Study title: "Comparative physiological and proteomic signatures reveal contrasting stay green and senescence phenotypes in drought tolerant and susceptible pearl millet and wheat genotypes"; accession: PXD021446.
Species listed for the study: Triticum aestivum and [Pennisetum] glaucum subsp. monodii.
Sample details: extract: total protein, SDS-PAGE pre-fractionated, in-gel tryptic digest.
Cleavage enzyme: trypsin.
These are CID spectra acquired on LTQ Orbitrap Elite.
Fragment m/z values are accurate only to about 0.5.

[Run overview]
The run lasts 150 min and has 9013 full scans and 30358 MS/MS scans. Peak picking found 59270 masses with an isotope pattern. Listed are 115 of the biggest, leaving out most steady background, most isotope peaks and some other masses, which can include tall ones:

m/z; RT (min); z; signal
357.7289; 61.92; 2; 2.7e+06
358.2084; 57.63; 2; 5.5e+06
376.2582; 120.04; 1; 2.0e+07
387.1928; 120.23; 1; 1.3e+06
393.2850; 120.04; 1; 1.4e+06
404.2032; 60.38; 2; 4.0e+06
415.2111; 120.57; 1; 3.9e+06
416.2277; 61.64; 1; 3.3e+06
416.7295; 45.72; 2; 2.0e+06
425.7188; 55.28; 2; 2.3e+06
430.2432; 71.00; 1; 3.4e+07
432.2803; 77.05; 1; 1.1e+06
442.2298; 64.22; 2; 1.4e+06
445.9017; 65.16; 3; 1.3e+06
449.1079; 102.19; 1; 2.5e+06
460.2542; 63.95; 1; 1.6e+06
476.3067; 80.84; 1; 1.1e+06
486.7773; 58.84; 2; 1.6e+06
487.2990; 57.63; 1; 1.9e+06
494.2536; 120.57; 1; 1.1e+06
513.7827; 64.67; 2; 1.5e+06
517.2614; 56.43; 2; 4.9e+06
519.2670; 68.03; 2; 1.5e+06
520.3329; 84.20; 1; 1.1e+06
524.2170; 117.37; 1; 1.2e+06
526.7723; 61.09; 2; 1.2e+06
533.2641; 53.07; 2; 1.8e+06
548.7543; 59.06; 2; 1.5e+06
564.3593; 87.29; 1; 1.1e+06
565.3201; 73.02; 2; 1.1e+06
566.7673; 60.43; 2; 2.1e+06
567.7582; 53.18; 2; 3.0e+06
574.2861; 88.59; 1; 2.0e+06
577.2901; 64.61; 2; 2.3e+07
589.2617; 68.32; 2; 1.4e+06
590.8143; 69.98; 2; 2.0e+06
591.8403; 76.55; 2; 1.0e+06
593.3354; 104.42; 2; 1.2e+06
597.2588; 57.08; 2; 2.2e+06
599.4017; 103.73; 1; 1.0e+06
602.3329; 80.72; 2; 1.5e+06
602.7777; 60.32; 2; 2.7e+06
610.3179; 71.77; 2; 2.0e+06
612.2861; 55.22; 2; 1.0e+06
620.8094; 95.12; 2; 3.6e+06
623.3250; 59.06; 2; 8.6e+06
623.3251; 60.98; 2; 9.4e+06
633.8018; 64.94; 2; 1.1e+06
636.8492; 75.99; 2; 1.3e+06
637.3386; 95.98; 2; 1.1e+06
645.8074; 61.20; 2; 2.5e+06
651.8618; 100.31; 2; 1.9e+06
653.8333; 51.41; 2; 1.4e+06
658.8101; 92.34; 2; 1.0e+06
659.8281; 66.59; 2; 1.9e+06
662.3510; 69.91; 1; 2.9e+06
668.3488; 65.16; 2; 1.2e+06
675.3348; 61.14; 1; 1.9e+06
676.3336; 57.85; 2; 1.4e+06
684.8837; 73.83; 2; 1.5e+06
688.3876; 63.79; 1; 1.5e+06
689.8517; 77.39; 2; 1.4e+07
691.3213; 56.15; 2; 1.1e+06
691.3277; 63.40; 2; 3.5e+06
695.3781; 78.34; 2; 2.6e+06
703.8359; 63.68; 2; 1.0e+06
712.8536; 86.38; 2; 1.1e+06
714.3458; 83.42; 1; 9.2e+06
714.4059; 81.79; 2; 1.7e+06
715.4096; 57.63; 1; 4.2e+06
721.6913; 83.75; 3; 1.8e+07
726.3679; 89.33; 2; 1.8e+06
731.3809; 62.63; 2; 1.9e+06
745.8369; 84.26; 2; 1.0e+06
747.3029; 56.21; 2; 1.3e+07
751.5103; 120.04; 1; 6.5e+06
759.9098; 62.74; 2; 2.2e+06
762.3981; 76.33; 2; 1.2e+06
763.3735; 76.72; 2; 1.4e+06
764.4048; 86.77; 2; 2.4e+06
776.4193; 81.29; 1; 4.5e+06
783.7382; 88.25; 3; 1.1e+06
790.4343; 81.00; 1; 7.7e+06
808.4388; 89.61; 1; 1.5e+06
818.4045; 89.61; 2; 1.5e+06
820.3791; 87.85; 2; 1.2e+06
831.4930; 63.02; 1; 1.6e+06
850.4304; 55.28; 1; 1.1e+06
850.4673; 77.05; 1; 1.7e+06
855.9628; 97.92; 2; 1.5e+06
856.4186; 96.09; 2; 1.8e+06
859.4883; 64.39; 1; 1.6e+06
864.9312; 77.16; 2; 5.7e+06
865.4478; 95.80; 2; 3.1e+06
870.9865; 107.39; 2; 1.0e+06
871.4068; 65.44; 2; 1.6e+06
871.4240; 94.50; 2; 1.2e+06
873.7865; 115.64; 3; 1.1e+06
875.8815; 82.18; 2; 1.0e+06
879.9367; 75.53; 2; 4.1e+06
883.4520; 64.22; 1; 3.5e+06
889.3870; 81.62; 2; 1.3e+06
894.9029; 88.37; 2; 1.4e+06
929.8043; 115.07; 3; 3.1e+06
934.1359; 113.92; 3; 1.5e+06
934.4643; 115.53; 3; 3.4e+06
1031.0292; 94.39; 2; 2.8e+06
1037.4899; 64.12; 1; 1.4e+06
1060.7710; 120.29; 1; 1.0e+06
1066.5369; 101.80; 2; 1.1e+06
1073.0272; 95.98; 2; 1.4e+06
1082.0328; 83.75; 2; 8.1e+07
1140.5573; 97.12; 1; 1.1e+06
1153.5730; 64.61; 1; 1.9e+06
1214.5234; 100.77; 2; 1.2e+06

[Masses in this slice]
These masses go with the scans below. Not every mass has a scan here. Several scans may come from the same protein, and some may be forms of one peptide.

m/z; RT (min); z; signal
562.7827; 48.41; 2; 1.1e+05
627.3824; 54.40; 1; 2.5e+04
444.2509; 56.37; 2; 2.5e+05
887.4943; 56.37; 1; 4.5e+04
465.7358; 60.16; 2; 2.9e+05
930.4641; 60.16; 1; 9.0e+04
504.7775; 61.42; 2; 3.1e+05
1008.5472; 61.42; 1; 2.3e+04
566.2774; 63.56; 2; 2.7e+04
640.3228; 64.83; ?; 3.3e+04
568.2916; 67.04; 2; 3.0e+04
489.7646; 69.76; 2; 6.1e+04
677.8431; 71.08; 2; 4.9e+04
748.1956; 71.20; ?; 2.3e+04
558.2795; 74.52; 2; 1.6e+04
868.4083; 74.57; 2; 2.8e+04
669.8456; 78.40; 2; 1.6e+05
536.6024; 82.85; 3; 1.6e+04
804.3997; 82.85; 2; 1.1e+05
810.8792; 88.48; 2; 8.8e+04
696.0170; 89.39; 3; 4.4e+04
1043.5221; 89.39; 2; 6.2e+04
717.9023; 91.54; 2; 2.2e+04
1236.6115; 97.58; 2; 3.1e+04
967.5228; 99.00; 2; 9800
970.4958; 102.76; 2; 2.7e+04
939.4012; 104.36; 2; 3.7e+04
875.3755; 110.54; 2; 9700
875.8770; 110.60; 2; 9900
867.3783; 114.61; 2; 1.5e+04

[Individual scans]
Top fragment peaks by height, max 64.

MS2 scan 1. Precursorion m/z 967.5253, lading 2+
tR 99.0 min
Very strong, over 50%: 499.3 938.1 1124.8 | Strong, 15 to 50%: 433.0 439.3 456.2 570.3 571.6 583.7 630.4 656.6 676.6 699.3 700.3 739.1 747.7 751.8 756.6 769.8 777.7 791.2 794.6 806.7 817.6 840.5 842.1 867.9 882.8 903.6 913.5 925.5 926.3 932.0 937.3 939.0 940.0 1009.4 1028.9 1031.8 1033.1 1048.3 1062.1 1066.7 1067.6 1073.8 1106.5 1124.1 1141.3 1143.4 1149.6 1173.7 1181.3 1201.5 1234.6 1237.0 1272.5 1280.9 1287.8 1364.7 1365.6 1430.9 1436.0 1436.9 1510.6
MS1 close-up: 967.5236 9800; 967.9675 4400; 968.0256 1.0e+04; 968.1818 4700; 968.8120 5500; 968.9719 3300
Peptide call: AAVVLISDVYGFEAPNLR (uncertain, 60%) / another sequence or form (uncertain, 40%)
From: Dienelactone hydrolase domain-containing protein (LOC123054933, A0A3B5Y2F9, Triticum aestivum), if the peptide is right
What each peak is: y4 (499.3), y5 (570.3), y6 (699.3), y8 (903.6), y9 (1066.7), y10^2 (583.7), y11 (1280.9), y17^2 (932.0), b10 (1031.8), b13 (1364.7), b14 (1436.0), y6 isotope (700.3), y9 isotope (1067.6), b14 isotope (1436.9)

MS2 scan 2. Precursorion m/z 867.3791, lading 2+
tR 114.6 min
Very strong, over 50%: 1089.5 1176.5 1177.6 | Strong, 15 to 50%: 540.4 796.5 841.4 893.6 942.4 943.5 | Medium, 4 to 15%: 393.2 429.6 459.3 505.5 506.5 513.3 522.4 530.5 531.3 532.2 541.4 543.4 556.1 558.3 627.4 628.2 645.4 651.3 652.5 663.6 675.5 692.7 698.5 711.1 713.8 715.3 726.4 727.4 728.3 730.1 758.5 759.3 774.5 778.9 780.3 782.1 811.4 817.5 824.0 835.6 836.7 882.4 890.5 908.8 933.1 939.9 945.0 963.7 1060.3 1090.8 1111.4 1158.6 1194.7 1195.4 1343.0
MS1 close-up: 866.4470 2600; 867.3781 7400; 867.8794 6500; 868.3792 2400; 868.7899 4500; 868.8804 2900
Peptide call: DLDDVSFTDWFMSR (secure, 99%)
From: Zeta-carotene desaturase (CAMPLR22A2D_LOCUS2261, A0A3B6DB53, Triticum aestivum)
What each peak is: y3 (393.2), y4 (540.4), y5 (726.4), y6 (841.4), y7 (942.4), y8 (1089.5), y9 (1176.5), b4 (459.3), b5 (558.3), b6 (645.4), b8 (893.6), b10 (1194.7), y9-H2O (1158.6), b6-H2O (627.4), y4 isotope (541.4), y7 isotope (943.5), y9 isotope (1177.6)

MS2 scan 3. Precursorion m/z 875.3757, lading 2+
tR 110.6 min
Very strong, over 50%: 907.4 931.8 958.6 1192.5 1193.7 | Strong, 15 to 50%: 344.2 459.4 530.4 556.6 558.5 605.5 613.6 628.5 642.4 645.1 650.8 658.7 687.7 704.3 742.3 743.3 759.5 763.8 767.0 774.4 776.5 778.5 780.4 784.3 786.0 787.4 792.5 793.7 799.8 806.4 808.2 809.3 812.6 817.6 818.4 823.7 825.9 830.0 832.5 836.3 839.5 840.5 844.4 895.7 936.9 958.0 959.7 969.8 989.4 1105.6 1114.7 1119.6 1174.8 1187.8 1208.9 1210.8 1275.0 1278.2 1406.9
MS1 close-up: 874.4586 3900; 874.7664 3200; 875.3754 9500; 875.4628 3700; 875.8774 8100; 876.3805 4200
Compared with scan 2, this peptide measures about 15.99 Da heavier. Recurring here: scan 2's b4 and b5. Shifted by that mass: scan 2's y4 to 556.6, y5 to 742.3, y7 to 958.6, y8 to 1105.6, y9 to 1192.5.
Peptide call: DLDDVSFTDWFM[+15.9949]SR (secure, 98%)
From: Zeta-carotene desaturase (CAMPLR22A2D_LOCUS2261, A0A3B6DB53, Triticum aestivum)
What each peak is: y4 (556.6), y5 (742.3), y7 (958.6), y8 (1105.6), y9 (1192.5), y11 (1406.9), b3 (344.2), b4 (459.4), b5 (558.5), b7 (792.5), y6-H2O (839.5), b7-H2O (774.4), a5 (530.4), y7 isotope (959.7), y9 isotope (1193.7)

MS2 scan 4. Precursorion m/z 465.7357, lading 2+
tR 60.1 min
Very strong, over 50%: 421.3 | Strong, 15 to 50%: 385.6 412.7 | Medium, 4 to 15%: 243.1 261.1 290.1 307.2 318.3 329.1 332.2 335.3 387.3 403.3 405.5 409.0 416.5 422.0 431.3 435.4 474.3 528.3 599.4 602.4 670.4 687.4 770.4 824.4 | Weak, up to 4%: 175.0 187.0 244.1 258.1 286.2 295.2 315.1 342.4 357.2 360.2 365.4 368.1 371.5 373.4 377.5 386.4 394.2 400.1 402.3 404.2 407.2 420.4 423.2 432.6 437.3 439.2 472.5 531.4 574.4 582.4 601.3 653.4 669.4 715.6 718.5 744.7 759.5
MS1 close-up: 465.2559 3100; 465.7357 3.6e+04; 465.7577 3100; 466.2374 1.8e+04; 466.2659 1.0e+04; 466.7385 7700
Peptide call: DAAAQAAAK[+43.0058]A (probable, 90%)
From: 40S ribosomal protein S4 (CFC21_005863, A0A9R1DL88, Triticum aestivum)
What each peak is: y3 (332.2), y4 (403.3), y5 (474.3), y6 (602.4), b3 (258.1), b4 (329.1), b6 (528.3), b7 (599.4), b8 (670.4), b9^2 (421.3), b5-H2O (439.2), b8-NH3 (653.4), b9-NH3 (824.4), y4 isotope (404.2)

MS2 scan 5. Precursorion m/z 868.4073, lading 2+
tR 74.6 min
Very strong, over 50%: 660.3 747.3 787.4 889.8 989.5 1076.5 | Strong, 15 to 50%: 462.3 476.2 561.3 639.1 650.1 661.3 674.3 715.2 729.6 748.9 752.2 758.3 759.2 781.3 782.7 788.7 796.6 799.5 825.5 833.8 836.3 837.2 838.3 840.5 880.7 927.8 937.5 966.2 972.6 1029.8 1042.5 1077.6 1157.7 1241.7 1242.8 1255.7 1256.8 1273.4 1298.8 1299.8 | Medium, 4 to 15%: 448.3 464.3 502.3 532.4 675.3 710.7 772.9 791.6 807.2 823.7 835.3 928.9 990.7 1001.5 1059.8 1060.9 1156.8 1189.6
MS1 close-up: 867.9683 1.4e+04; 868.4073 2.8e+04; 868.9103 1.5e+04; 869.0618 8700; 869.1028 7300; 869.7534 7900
Peptide call: VADFNLSNQSPDMAAR (probable, 90%)
From: non-specific protein-tyrosine kinase (CFC21_016707, A0A9R1L0Z1, Triticum aestivum)
What each peak is: y4 (448.3), y9 (989.5), y10 (1076.5), y11 (1189.6), y6 or b6 (660.3), y7 or b7 (747.3), y10 isotope (1077.6)

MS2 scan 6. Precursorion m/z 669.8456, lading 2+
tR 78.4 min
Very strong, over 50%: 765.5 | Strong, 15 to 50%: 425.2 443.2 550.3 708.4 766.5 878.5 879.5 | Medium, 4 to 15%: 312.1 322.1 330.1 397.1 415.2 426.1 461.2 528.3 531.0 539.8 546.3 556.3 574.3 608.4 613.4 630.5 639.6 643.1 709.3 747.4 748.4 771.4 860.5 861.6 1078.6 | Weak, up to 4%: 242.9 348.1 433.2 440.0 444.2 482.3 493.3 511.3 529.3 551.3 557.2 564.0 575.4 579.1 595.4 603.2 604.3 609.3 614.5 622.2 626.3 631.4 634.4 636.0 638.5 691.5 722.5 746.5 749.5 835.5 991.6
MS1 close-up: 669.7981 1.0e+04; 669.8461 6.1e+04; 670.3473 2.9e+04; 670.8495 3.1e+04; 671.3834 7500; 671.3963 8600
Peptide call: EMSIIGGTGK[+43.0058]FR (probable, 90%)
From: Dirigent protein (CFC21_060892, A0A9R1KG88, Triticum aestivum)
What each peak is: y2 (322.1), y3 (493.3), y4 (550.3), y6 (708.4), y7 (765.5), y8 (878.5), y9 (991.6), y10 (1078.6), y10^2 (539.8), b3 (348.1), b4 (461.2), b5 (574.3), y5-NH3 (634.4), y7-H2O (747.4), y8-H2O (860.5), b3-H2O (330.1), b4-H2O (443.2), b5-H2O (556.3), b6-H2O (613.4), b8-H2O (771.4), a4 (433.2), a5 (546.3), y4 isotope (551.3), b5-H2O isotope (557.2), b5 isotope (575.4), b6-H2O isotope (614.5), y6 isotope (709.3), y7 isotope (766.5), y8 isotope (879.5)

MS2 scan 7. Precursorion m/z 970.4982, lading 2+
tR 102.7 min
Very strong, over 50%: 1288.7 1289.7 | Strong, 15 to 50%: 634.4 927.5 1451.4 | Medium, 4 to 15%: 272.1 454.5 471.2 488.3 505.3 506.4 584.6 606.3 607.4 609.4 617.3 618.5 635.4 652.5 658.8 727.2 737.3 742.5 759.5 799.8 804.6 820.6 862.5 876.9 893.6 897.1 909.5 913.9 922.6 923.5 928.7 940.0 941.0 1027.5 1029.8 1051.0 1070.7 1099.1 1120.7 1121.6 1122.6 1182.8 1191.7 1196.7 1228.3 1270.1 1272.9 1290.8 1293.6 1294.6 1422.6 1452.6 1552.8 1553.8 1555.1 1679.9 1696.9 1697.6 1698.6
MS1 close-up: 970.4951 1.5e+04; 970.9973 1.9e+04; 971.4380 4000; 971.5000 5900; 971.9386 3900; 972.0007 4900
Peptide call: TDK[+43.0058]TYPAGFMDIISIPK (favoured, 65%) / [+43.0058]-TDKTYPAGFMDIISIPK (outside chance, 20%) / another sequence or form (outside chance, 15%)
The site of the modification is ambiguous.
From: 40S ribosomal protein S4 (CFC21_005863, A0A9R1DL88, Triticum aestivum)
What each peak is (best match): y10 (1120.7), y11 (1191.7), y12 (1288.7), y14 (1552.8), y15^2 (862.5), b15 (1696.9), y6-H2O (652.5), b4-H2O (471.2), b5-H2O (634.4), b15-NH3 (1679.9), b5-H2O isotope (635.4)

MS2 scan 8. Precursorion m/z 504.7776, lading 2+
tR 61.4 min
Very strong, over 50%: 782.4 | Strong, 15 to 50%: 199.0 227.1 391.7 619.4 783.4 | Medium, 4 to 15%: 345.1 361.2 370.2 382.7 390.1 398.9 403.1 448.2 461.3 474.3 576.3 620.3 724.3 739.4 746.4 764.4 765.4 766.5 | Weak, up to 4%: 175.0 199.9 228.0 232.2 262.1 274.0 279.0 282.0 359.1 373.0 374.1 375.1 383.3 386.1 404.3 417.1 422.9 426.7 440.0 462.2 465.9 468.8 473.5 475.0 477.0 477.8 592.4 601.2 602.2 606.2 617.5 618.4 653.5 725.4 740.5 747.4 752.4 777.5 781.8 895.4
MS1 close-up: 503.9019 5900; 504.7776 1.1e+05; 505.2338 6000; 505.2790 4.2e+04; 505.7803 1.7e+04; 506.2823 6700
Peptide call: LLYDTK[+43.0058]GR (probable, 85%) / another sequence or form (outside chance, 15%)
From: 40S ribosomal protein S4 (CFC21_005863, A0A9R1DL88, Triticum aestivum)
What each peak is: y1 (175.0), y2 (232.2), y3 (403.1), y5 (619.4), y6 (782.4), y6^2 (391.7), y7^2 (448.2), b2 (227.1), b3 (390.1), b5 (606.2), y5-H2O (601.2), y6-H2O (764.4), y6-NH3 (765.4), y6-H2O^2 (382.7), a2 (199.0), y3 isotope (404.3), y5 isotope (620.3), y6-NH3 isotope (766.5), y6 isotope (783.4)

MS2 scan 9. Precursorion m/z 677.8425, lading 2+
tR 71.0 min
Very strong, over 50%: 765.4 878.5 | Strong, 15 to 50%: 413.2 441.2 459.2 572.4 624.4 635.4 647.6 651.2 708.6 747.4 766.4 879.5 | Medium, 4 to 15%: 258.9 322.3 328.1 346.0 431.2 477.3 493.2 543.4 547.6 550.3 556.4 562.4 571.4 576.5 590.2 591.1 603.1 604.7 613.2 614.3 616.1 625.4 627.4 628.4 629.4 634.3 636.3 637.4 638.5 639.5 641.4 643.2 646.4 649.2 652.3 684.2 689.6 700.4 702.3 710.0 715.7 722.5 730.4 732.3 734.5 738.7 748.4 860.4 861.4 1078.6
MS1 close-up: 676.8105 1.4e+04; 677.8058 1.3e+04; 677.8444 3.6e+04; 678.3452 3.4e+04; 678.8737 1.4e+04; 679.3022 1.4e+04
Relative to scan 6, this peptide measures about 15.99 Da heavier. The peaks in common include that scan's y2, y3, y4, y6, y7, y8 and y10. Shifted by that mass: that scan's b4 to 477.3, b5 to 590.2.
Peptide call: EM[+15.9949]SIIGGTGK[+43.0058]FR (probable, 90%)
From: Dirigent protein (CFC21_060892, A0A9R1KG88, Triticum aestivum)
What each peak is: y2 (322.3), y3 (493.2), y4 (550.3), y5 (651.2), y6 (708.6), y7 (765.4), y8 (878.5), y10 (1078.6), y11^2 (613.2), b4 (477.3), b5 (590.2), b6 (647.6), y5-NH3 (634.3), y7-H2O (747.4), y8-H2O (860.4), y8-NH3 (861.4), b2-H2O (258.9), b3-H2O (346.0), b4-H2O (459.2), b5-H2O (572.4), b6-H2O (629.4), a5 (562.4), y5 isotope (652.3), y7 isotope (766.4), y8 isotope (879.5)

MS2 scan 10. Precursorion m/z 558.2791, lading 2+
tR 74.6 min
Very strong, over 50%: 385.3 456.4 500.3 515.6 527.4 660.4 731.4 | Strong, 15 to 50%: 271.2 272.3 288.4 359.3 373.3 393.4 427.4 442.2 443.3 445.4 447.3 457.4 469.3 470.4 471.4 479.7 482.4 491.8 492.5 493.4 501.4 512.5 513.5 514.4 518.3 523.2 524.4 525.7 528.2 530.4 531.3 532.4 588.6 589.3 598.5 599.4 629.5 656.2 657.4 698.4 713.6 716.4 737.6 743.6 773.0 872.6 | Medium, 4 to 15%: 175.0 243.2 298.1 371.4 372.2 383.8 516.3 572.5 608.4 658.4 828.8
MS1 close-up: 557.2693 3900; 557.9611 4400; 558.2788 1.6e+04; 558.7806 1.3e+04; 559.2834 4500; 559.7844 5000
Peptide call: [+42.0106]-MEGSAAAAPLR (secure, 99%)
From: Thioredoxin reductase (LOC123145271, A0A3B6NTX2, Triticum aestivum)
What each peak is: y2 (288.4), y3 (385.3), y4 (456.4), y5 (527.4), y6 (598.5), b4 (447.3), b5 (518.3), b6 (589.3), b7 (660.4), b8 (731.4), y2-NH3 (271.2), b5-H2O (500.3), y4 isotope (457.4), y6 isotope (599.4)

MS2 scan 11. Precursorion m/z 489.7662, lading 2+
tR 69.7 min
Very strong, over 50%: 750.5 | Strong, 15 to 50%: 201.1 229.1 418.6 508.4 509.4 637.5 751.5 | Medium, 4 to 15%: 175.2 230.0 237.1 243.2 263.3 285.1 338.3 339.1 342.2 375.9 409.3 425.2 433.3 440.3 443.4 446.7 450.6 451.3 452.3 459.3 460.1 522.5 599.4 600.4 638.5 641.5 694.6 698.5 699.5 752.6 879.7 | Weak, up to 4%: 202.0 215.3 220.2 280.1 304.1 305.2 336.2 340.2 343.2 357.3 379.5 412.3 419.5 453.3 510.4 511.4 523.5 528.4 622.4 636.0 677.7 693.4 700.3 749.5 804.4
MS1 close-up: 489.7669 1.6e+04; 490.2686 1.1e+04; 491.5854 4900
Peptide call: DLLDALYR (secure, 99%)
From: DUF6598 domain-containing protein (LOC123047562, A0A3B6U3T4, Triticum aestivum)
What each peak is: y1 (175.2), y2 (338.3), y3 (451.3), y4 (522.5), y5 (637.5), y6 (750.5), y6^2 (375.9), b2 (229.1), b3 (342.2), b5 (528.4), b6 (641.5), b7 (804.4), y3-H2O (433.3), a2 (201.1), y5 isotope (638.5), y6 isotope (751.5)

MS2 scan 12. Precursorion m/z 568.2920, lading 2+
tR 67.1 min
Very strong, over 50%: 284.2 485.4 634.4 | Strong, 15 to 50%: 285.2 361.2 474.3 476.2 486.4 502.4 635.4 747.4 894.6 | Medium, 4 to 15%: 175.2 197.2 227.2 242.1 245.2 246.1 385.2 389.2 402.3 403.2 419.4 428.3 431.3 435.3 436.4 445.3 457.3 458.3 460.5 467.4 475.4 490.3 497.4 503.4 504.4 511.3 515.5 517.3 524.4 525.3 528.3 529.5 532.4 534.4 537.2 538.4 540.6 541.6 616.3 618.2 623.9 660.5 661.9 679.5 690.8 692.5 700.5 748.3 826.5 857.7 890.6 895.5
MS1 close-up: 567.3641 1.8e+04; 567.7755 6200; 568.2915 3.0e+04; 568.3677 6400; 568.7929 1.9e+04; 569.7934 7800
Peptide call: AAVFLASDDAR (secure, 99%)
From: Ketoreductase domain-containing protein (CAMPLR22A2D_LOCUS1088, A0A7H4LD02, Triticum aestivum)
What each peak is: y1 (175.2), y2 (246.1), y3 (361.2), y4 (476.2), y6 (634.4), y7 (747.4), y8 (894.6), y9^2 (497.4), b3 (242.1), b4 (389.2), b5 (502.4), b7 (660.5), b9 (890.6), y6-H2O (616.3), a5 (474.3), b5 isotope (503.4), y6 isotope (635.4), y7 isotope (748.3), y8 isotope (895.5)

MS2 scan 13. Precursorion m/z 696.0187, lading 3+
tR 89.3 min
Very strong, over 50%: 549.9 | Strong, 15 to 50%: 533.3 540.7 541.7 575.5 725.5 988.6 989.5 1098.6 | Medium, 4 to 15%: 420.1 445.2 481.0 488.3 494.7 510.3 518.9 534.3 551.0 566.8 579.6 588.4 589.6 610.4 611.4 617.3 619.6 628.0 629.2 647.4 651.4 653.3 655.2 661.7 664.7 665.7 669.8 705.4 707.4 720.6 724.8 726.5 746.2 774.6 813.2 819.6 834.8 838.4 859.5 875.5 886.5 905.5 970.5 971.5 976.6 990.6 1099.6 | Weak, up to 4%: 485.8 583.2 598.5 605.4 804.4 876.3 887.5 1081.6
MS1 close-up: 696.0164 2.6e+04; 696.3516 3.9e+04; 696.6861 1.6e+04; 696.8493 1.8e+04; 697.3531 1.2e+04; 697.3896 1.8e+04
Peptide call: SVQFGQK[+43.0058]GIPYLNTYDGR (probable, 90%)
From: 40S ribosomal protein S4 (CFC21_005863, A0A9R1DL88, Triticum aestivum)
What each peak is: y4 (510.3), y5 (611.4), y6 (725.5), y7 (838.4), y9 (1098.6), y9^2 (549.9), y15^2 (886.5), b6 (647.4), b8 (875.5), b9 (988.6), b9^2 (494.7), y6-H2O (707.4), y9-H2O^2 (540.7), y6 isotope (726.5), b8 isotope (876.3), b9 isotope (989.5), y9 isotope (1099.6)

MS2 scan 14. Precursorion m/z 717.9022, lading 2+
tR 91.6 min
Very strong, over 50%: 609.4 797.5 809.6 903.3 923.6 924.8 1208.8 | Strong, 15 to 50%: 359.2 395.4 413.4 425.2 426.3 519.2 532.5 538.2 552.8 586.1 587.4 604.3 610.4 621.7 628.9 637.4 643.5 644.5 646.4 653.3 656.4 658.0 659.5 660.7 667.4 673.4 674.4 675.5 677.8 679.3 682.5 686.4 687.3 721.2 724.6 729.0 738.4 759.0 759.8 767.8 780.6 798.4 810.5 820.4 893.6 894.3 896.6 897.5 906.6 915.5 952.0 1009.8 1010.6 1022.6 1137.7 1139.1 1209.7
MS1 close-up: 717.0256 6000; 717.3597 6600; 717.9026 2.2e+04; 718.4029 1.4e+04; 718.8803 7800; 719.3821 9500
Peptide call: ILADVNSIYSALR (secure, 99%)
From: Elongation factor-like 1 (LOC123104882, A0A3B6KNT1, Triticum aestivum)
What each peak is: y3 (359.2), y5 (609.4), y7 (809.6), y8 (923.6), y9 (1022.6), y10 (1137.7), y11 (1208.8), b4 (413.4), y8-NH3 (906.6), b4-H2O (395.4), y5 isotope (610.4), y7 isotope (810.5), y8 isotope (924.8), y11 isotope (1209.7)

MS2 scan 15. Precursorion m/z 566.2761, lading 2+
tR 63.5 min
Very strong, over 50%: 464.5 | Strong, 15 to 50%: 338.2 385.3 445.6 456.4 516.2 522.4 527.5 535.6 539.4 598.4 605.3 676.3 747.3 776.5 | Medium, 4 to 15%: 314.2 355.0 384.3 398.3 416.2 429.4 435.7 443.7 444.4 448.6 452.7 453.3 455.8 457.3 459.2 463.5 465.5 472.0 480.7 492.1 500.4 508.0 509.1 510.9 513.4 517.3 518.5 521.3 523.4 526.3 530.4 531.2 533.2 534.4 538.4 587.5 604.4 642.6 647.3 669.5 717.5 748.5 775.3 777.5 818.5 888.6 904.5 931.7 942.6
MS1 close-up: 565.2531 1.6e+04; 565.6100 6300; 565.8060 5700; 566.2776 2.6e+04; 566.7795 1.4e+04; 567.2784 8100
Against scan 10, the neutral mass is about 15.99 Da heavier. The peaks in common include that scan's y3, y4, y5 and y6. Shifted by that mass: scan 10's b6 to 605.3, b7 to 676.3, b8 to 747.3.
Peptide call: [+42.0106]-M[+15.9949]EGSAAAAPLR (secure, 99%)
From: Thioredoxin reductase (LOC123145271, A0A3B6NTX2, Triticum aestivum)
What each peak is: y3 (385.3), y4 (456.4), y5 (527.5), y6 (598.4), y7 (669.5), y10 (942.6), y10^2 (472.0), b6 (605.3), b7 (676.3), b8 (747.3), b5-H2O (516.2), y4 isotope (457.3), b5-H2O isotope (517.3), b8 isotope (748.5)

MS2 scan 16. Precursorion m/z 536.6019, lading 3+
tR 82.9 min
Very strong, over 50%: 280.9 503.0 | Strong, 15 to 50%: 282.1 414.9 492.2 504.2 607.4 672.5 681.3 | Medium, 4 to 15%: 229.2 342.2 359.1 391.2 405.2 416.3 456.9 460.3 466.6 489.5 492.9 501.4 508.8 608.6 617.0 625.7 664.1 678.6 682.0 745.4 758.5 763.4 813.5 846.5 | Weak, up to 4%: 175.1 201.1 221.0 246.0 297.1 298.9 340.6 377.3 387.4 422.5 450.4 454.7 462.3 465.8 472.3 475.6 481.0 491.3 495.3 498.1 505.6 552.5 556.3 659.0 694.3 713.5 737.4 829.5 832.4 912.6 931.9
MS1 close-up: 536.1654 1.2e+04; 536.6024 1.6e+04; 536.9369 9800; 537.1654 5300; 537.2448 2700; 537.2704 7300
Peptide call: VEEEGDVATAFTLAR (secure, 99%)
From: ribose-phosphate diphosphokinase (A0A3B6NTZ2, Triticum aestivum)
What each peak is: y1 (175.1), y4 (460.3), y5 (607.4), b2 (229.2), b7 (758.5), b8 (829.5), b13^2 (682.0), b9-H2O^2 (456.9), b10-H2O^2 (492.2), a2 (201.1)

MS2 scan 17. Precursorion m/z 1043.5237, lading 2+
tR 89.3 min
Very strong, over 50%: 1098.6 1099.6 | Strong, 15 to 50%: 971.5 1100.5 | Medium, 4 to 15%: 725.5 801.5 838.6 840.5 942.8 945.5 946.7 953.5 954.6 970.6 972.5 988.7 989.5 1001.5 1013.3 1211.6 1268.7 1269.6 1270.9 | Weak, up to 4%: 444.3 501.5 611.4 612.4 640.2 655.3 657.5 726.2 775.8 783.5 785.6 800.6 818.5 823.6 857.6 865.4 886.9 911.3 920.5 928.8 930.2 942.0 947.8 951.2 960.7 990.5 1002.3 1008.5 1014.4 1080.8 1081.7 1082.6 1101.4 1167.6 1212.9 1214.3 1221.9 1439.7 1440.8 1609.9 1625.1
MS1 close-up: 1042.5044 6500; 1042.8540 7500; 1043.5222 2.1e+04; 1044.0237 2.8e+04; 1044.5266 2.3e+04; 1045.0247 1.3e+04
The same neutral mass as scan 13, in a different charge state and at about the same time. Recurring here: scan 13's b9, y5, y6, y7 and y9.
Peptide call: SVQFGQK[+43.0058]GIPYLNTYDGR (probable, 90%)
From: 40S ribosomal protein S4 (CFC21_005863, A0A9R1DL88, Triticum aestivum)
What each peak is: y5 (611.4), y6 (725.5), y7 (838.6), y8 (1001.5), y9 (1098.6), y10 (1211.6), y11 (1268.7), y14 (1625.1), b7 (818.5), b9 (988.7), y9-NH3 (1081.7), b4-H2O (444.3), b5-H2O (501.5), b7-H2O (800.6), b7-NH3 (801.5), b8-H2O (857.6), b9-H2O (970.6), b9-NH3 (971.5), a9 (960.7), b9-NH3 isotope (972.5), y8 isotope (1002.3), y9 isotope (1099.6), y11 isotope (1269.6)

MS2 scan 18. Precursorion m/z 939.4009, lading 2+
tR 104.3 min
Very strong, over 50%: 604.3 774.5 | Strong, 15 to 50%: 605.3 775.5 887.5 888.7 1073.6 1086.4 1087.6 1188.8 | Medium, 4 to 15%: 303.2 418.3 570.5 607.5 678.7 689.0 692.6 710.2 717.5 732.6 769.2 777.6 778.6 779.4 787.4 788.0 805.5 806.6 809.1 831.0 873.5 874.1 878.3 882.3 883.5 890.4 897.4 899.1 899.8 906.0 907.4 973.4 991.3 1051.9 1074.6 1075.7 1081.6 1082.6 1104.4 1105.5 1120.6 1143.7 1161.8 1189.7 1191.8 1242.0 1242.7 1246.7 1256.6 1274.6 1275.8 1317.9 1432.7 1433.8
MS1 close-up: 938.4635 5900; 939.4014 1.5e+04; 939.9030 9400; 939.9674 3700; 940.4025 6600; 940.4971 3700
Peptide call: TGGDDDEDWLGIWDGAR (secure, 99%)
From: Prenylcysteine lyase domain-containing protein (CFC21_026744, A0A9R1N6P8, Triticum aestivum)
What each peak is: y3 (303.2), y5 (604.3), y6 (717.5), y8 (887.5), y9 (1073.6), y10 (1188.8), y12 (1432.7), b9 (991.3), b10 (1104.4), b12 (1274.6), b8-H2O (787.4), b9-H2O (973.4), b10-H2O (1086.4), b12-H2O (1256.6), a12 (1246.7), y7 or y13^2 (774.5), y5 isotope (605.3), y9 isotope (1074.6), b10-H2O isotope (1087.6), b10 isotope (1105.5), y10 isotope (1189.7), y12 isotope (1433.8)

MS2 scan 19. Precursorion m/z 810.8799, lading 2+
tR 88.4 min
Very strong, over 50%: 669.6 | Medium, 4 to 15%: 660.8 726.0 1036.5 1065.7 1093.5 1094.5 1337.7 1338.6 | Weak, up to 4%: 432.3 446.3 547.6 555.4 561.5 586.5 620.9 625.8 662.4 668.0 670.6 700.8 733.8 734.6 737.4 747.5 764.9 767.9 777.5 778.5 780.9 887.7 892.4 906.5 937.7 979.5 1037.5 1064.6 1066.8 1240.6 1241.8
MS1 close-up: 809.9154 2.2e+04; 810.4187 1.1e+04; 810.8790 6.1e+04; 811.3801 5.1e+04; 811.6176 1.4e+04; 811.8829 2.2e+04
Peptide call: GLLPFGGSDDDDTGVR (secure, 99%)
From: Uncharacterized protein (LOC123040869, A0A3B6C1J8, Triticum aestivum)
What each peak is: y4 (432.3), y6 (662.4), y7 (777.5), y9 (979.5), y10 (1036.5), y11 (1093.5), y13 (1337.7), y13^2 (669.6), y14^2 (726.0), y10 isotope (1037.5), y11 isotope (1094.5), y13 isotope (1338.6)

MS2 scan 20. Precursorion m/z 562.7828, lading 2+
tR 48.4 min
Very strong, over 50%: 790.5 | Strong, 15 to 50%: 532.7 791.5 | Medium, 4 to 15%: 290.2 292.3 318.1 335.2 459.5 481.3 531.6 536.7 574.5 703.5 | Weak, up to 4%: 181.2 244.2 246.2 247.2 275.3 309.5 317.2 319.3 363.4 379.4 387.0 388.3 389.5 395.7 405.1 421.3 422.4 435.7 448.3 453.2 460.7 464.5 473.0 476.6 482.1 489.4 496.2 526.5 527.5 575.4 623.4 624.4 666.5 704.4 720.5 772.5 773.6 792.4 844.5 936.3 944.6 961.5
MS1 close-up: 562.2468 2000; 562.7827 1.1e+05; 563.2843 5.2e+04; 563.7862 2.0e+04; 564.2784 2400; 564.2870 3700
Peptide call: YK[+43.0058]SEDAAAVK (probable, 90%)
From: Dienelactone hydrolase domain-containing protein (LOC123054933, A0A3B5Y2F9, Triticum aestivum)
What each peak is: y4 (388.3), y5 (459.5), y6 (574.5), y7 (703.5), y8 (790.5), b2 (335.2), b3 (422.4), y8-H2O (772.5), y9-NH3 (944.6), b2-NH3 (318.1), y5 isotope (460.7), y7 isotope (704.4), y8 isotope (791.5)

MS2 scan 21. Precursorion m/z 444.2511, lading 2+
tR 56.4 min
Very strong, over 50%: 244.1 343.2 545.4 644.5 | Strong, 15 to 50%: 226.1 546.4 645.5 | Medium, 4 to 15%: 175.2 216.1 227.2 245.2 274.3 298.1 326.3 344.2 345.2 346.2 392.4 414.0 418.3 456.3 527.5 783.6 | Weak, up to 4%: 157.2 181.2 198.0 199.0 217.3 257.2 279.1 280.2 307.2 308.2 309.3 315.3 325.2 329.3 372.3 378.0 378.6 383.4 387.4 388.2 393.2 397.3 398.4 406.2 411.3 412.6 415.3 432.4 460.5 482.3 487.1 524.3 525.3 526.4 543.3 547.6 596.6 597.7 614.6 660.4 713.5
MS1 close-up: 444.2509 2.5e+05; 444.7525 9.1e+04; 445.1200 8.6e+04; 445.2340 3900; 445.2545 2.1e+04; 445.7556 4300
Peptide call: NEVLSAVR (secure, 99%)
From: Dirigent protein (CFC21_060892, A0A9R1KG88, Triticum aestivum)
What each peak is: y1 (175.2), y2 (274.3), y4 (432.4), y5 (545.4), y6 (644.5), y7^2 (387.4), b2 (244.1), b3 (343.2), b4 (456.3), b5 (543.3), y2-NH3 (257.2), b2-H2O (226.1), b3-H2O (325.2), b3-NH3 (326.3), b5-NH3 (526.4), a2 (216.1), a3 (315.3), y5 isotope (546.4), y6 isotope (645.5)

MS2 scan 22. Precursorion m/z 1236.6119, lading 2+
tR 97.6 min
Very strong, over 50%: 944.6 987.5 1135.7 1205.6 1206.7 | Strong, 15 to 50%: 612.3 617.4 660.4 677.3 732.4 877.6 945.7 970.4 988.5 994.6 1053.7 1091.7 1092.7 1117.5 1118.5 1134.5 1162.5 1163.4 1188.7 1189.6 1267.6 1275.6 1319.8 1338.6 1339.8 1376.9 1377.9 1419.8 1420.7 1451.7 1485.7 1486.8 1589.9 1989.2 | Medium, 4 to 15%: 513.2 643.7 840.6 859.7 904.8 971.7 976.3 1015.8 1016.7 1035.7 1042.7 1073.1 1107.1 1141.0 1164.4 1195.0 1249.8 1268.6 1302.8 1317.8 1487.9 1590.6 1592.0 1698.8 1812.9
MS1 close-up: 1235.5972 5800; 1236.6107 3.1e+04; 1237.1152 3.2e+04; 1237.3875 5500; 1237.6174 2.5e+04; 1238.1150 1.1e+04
Peptide call: LSQLPDADNVTIAFPDDGAWK[+43.0058]R (outside chance, 35%) / another sequence or form (favoured, 65%)
From: ribose-phosphate diphosphokinase (A0A3B6NTZ2, Triticum aestivum), if the peptide is right
What each peak is: y5 (660.4), y8 (987.5), y9 (1134.5), y10 (1205.6), y12 (1419.8), b8 (840.6), b10 (1053.7), b12 (1267.6), b13 (1338.6), b14 (1485.7), b17 (1812.9), y8-NH3 (970.4), y9-NH3 (1117.5), b10-H2O (1035.7), b12-H2O (1249.8), y8 isotope (988.5), y9-NH3 isotope (1118.5), b12 isotope (1268.6), b13 isotope (1339.8), y12 isotope (1420.7), b14 isotope (1486.8)

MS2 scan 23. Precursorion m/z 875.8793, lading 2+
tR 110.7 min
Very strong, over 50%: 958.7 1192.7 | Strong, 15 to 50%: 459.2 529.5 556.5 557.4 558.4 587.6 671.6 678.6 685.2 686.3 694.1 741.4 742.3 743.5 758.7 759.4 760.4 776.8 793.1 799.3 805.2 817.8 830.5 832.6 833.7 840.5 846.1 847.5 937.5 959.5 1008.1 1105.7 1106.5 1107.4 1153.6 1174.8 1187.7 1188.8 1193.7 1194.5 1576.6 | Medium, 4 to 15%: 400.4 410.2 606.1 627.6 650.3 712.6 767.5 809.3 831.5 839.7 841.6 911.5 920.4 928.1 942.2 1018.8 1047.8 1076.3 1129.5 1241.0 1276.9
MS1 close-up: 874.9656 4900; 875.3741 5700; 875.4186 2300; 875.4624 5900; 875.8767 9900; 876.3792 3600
Peptide call: DLDDVSFTDWFM[+15.9949]SR picked at isotope +1 (secure, 99%)
From: Zeta-carotene desaturase (CAMPLR22A2D_LOCUS2261, A0A3B6DB53, Triticum aestivum)
What each peak is: y4 (556.5), y5 (742.3), y7 (958.7), y8 (1105.7), y9 (1192.7), y13^2 (817.8), b4 (459.2), b5 (558.4), y6-NH3 (840.5), y4 isotope (557.4), y5 isotope (743.5), y6-NH3 isotope (841.6), y7 isotope (959.5), y9 isotope (1193.7)

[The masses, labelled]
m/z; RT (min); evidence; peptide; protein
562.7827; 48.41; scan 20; YK[+43.0058]SEDAAAVK; Dienelactone hydrolase domain-containing protein (A0A3B5Y2F9)
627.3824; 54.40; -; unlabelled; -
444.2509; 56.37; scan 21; NEVLSAVR; Dirigent protein (A0A9R1KG88)
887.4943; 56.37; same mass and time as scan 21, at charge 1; NEVLSAVR; Dirigent protein (A0A9R1KG88)
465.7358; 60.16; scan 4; DAAAQAAAK[+43.0058]A; 40S ribosomal protein S4 (A0A9R1DL88)
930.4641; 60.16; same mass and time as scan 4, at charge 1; DAAAQAAAK[+43.0058]A; 40S ribosomal protein S4 (A0A9R1DL88)
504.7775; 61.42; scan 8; LLYDTK[+43.0058]GR; 40S ribosomal protein S4 (A0A9R1DL88)
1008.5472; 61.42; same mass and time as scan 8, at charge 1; LLYDTK[+43.0058]GR; 40S ribosomal protein S4 (A0A9R1DL88)
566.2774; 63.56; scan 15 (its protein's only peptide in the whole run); [+42.0106]-M[+15.9949]EGSAAAAPLR; Thioredoxin reductase (A0A3B6NTX2) (rests on one peptide)
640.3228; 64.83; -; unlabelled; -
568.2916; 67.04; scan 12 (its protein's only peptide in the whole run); AAVFLASDDAR; Ketoreductase domain-containing protein (A0A7H4LD02) (rests on one peptide)
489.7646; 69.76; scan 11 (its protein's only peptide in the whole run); DLLDALYR; DUF6598 domain-containing protein (A0A3B6U3T4) (rests on one peptide)
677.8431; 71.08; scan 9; EM[+15.9949]SIIGGTGK[+43.0058]FR; Dirigent protein (A0A9R1KG88)
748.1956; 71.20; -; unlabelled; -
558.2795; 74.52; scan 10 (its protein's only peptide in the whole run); [+42.0106]-MEGSAAAAPLR; Thioredoxin reductase (A0A3B6NTX2) (rests on one peptide)
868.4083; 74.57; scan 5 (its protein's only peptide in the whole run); VADFNLSNQSPDMAAR; non-specific protein-tyrosine kinase (A0A9R1L0Z1) (rests on one peptide)
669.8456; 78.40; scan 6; EMSIIGGTGK[+43.0058]FR; Dirigent protein (A0A9R1KG88)
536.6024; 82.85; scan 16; VEEEGDVATAFTLAR; ribose-phosphate diphosphokinase (A0A3B6NTZ2)
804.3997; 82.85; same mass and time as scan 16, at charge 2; VEEEGDVATAFTLAR; ribose-phosphate diphosphokinase (A0A3B6NTZ2)
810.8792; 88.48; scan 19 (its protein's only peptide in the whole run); GLLPFGGSDDDDTGVR; Uncharacterized protein (A0A3B6C1J8) (rests on one peptide)
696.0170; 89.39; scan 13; SVQFGQK[+43.0058]GIPYLNTYDGR; 40S ribosomal protein S4 (A0A9R1DL88)
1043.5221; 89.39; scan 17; SVQFGQK[+43.0058]GIPYLNTYDGR; 40S ribosomal protein S4 (A0A9R1DL88)
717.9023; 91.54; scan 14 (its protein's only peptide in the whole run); ILADVNSIYSALR; Elongation factor-like 1 (A0A3B6KNT1) (rests on one peptide)
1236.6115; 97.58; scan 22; LSQLPDADNVTIAFPDDGAWK[+43.0058]R (only a guess); ribose-phosphate diphosphokinase (A0A3B6NTZ2), if the peptide is right
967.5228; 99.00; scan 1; AAVVLISDVYGFEAPNLR (uncertain); Dienelactone hydrolase domain-containing protein (A0A3B5Y2F9), if the peptide is right
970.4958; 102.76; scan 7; TDK[+43.0058]TYPAGFMDIISIPK (site uncertain); 40S ribosomal protein S4 (A0A9R1DL88)
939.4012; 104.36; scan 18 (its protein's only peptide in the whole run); TGGDDDEDWLGIWDGAR; Prenylcysteine lyase domain-containing protein (A0A9R1N6P8) (rests on one peptide)
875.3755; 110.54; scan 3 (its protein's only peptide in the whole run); DLDDVSFTDWFM[+15.9949]SR; Zeta-carotene desaturase (A0A3B6DB53) (rests on one peptide)
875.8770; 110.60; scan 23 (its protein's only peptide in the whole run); DLDDVSFTDWFM[+15.9949]SR picked at isotope +1; Zeta-carotene desaturase (A0A3B6DB53) (rests on one peptide)
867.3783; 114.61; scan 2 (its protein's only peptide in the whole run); DLDDVSFTDWFMSR; Zeta-carotene desaturase (A0A3B6DB53) (rests on one peptide)

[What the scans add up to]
- Scans 4, 7, 8, 13 and 17: 4 peptides of 40S ribosomal protein S4 (CFC21_005863, A0A9R1DL88, Triticum aestivum). These scans cover residues 78-94, 101-108, 128-145 and 256-265 of its 265 residues.
- Scans 6, 9 and 21: 2 peptides of Dirigent protein (CFC21_060892, A0A9R1KG88, Triticum aestivum). These scans cover residues 129-148 of its 183 residues.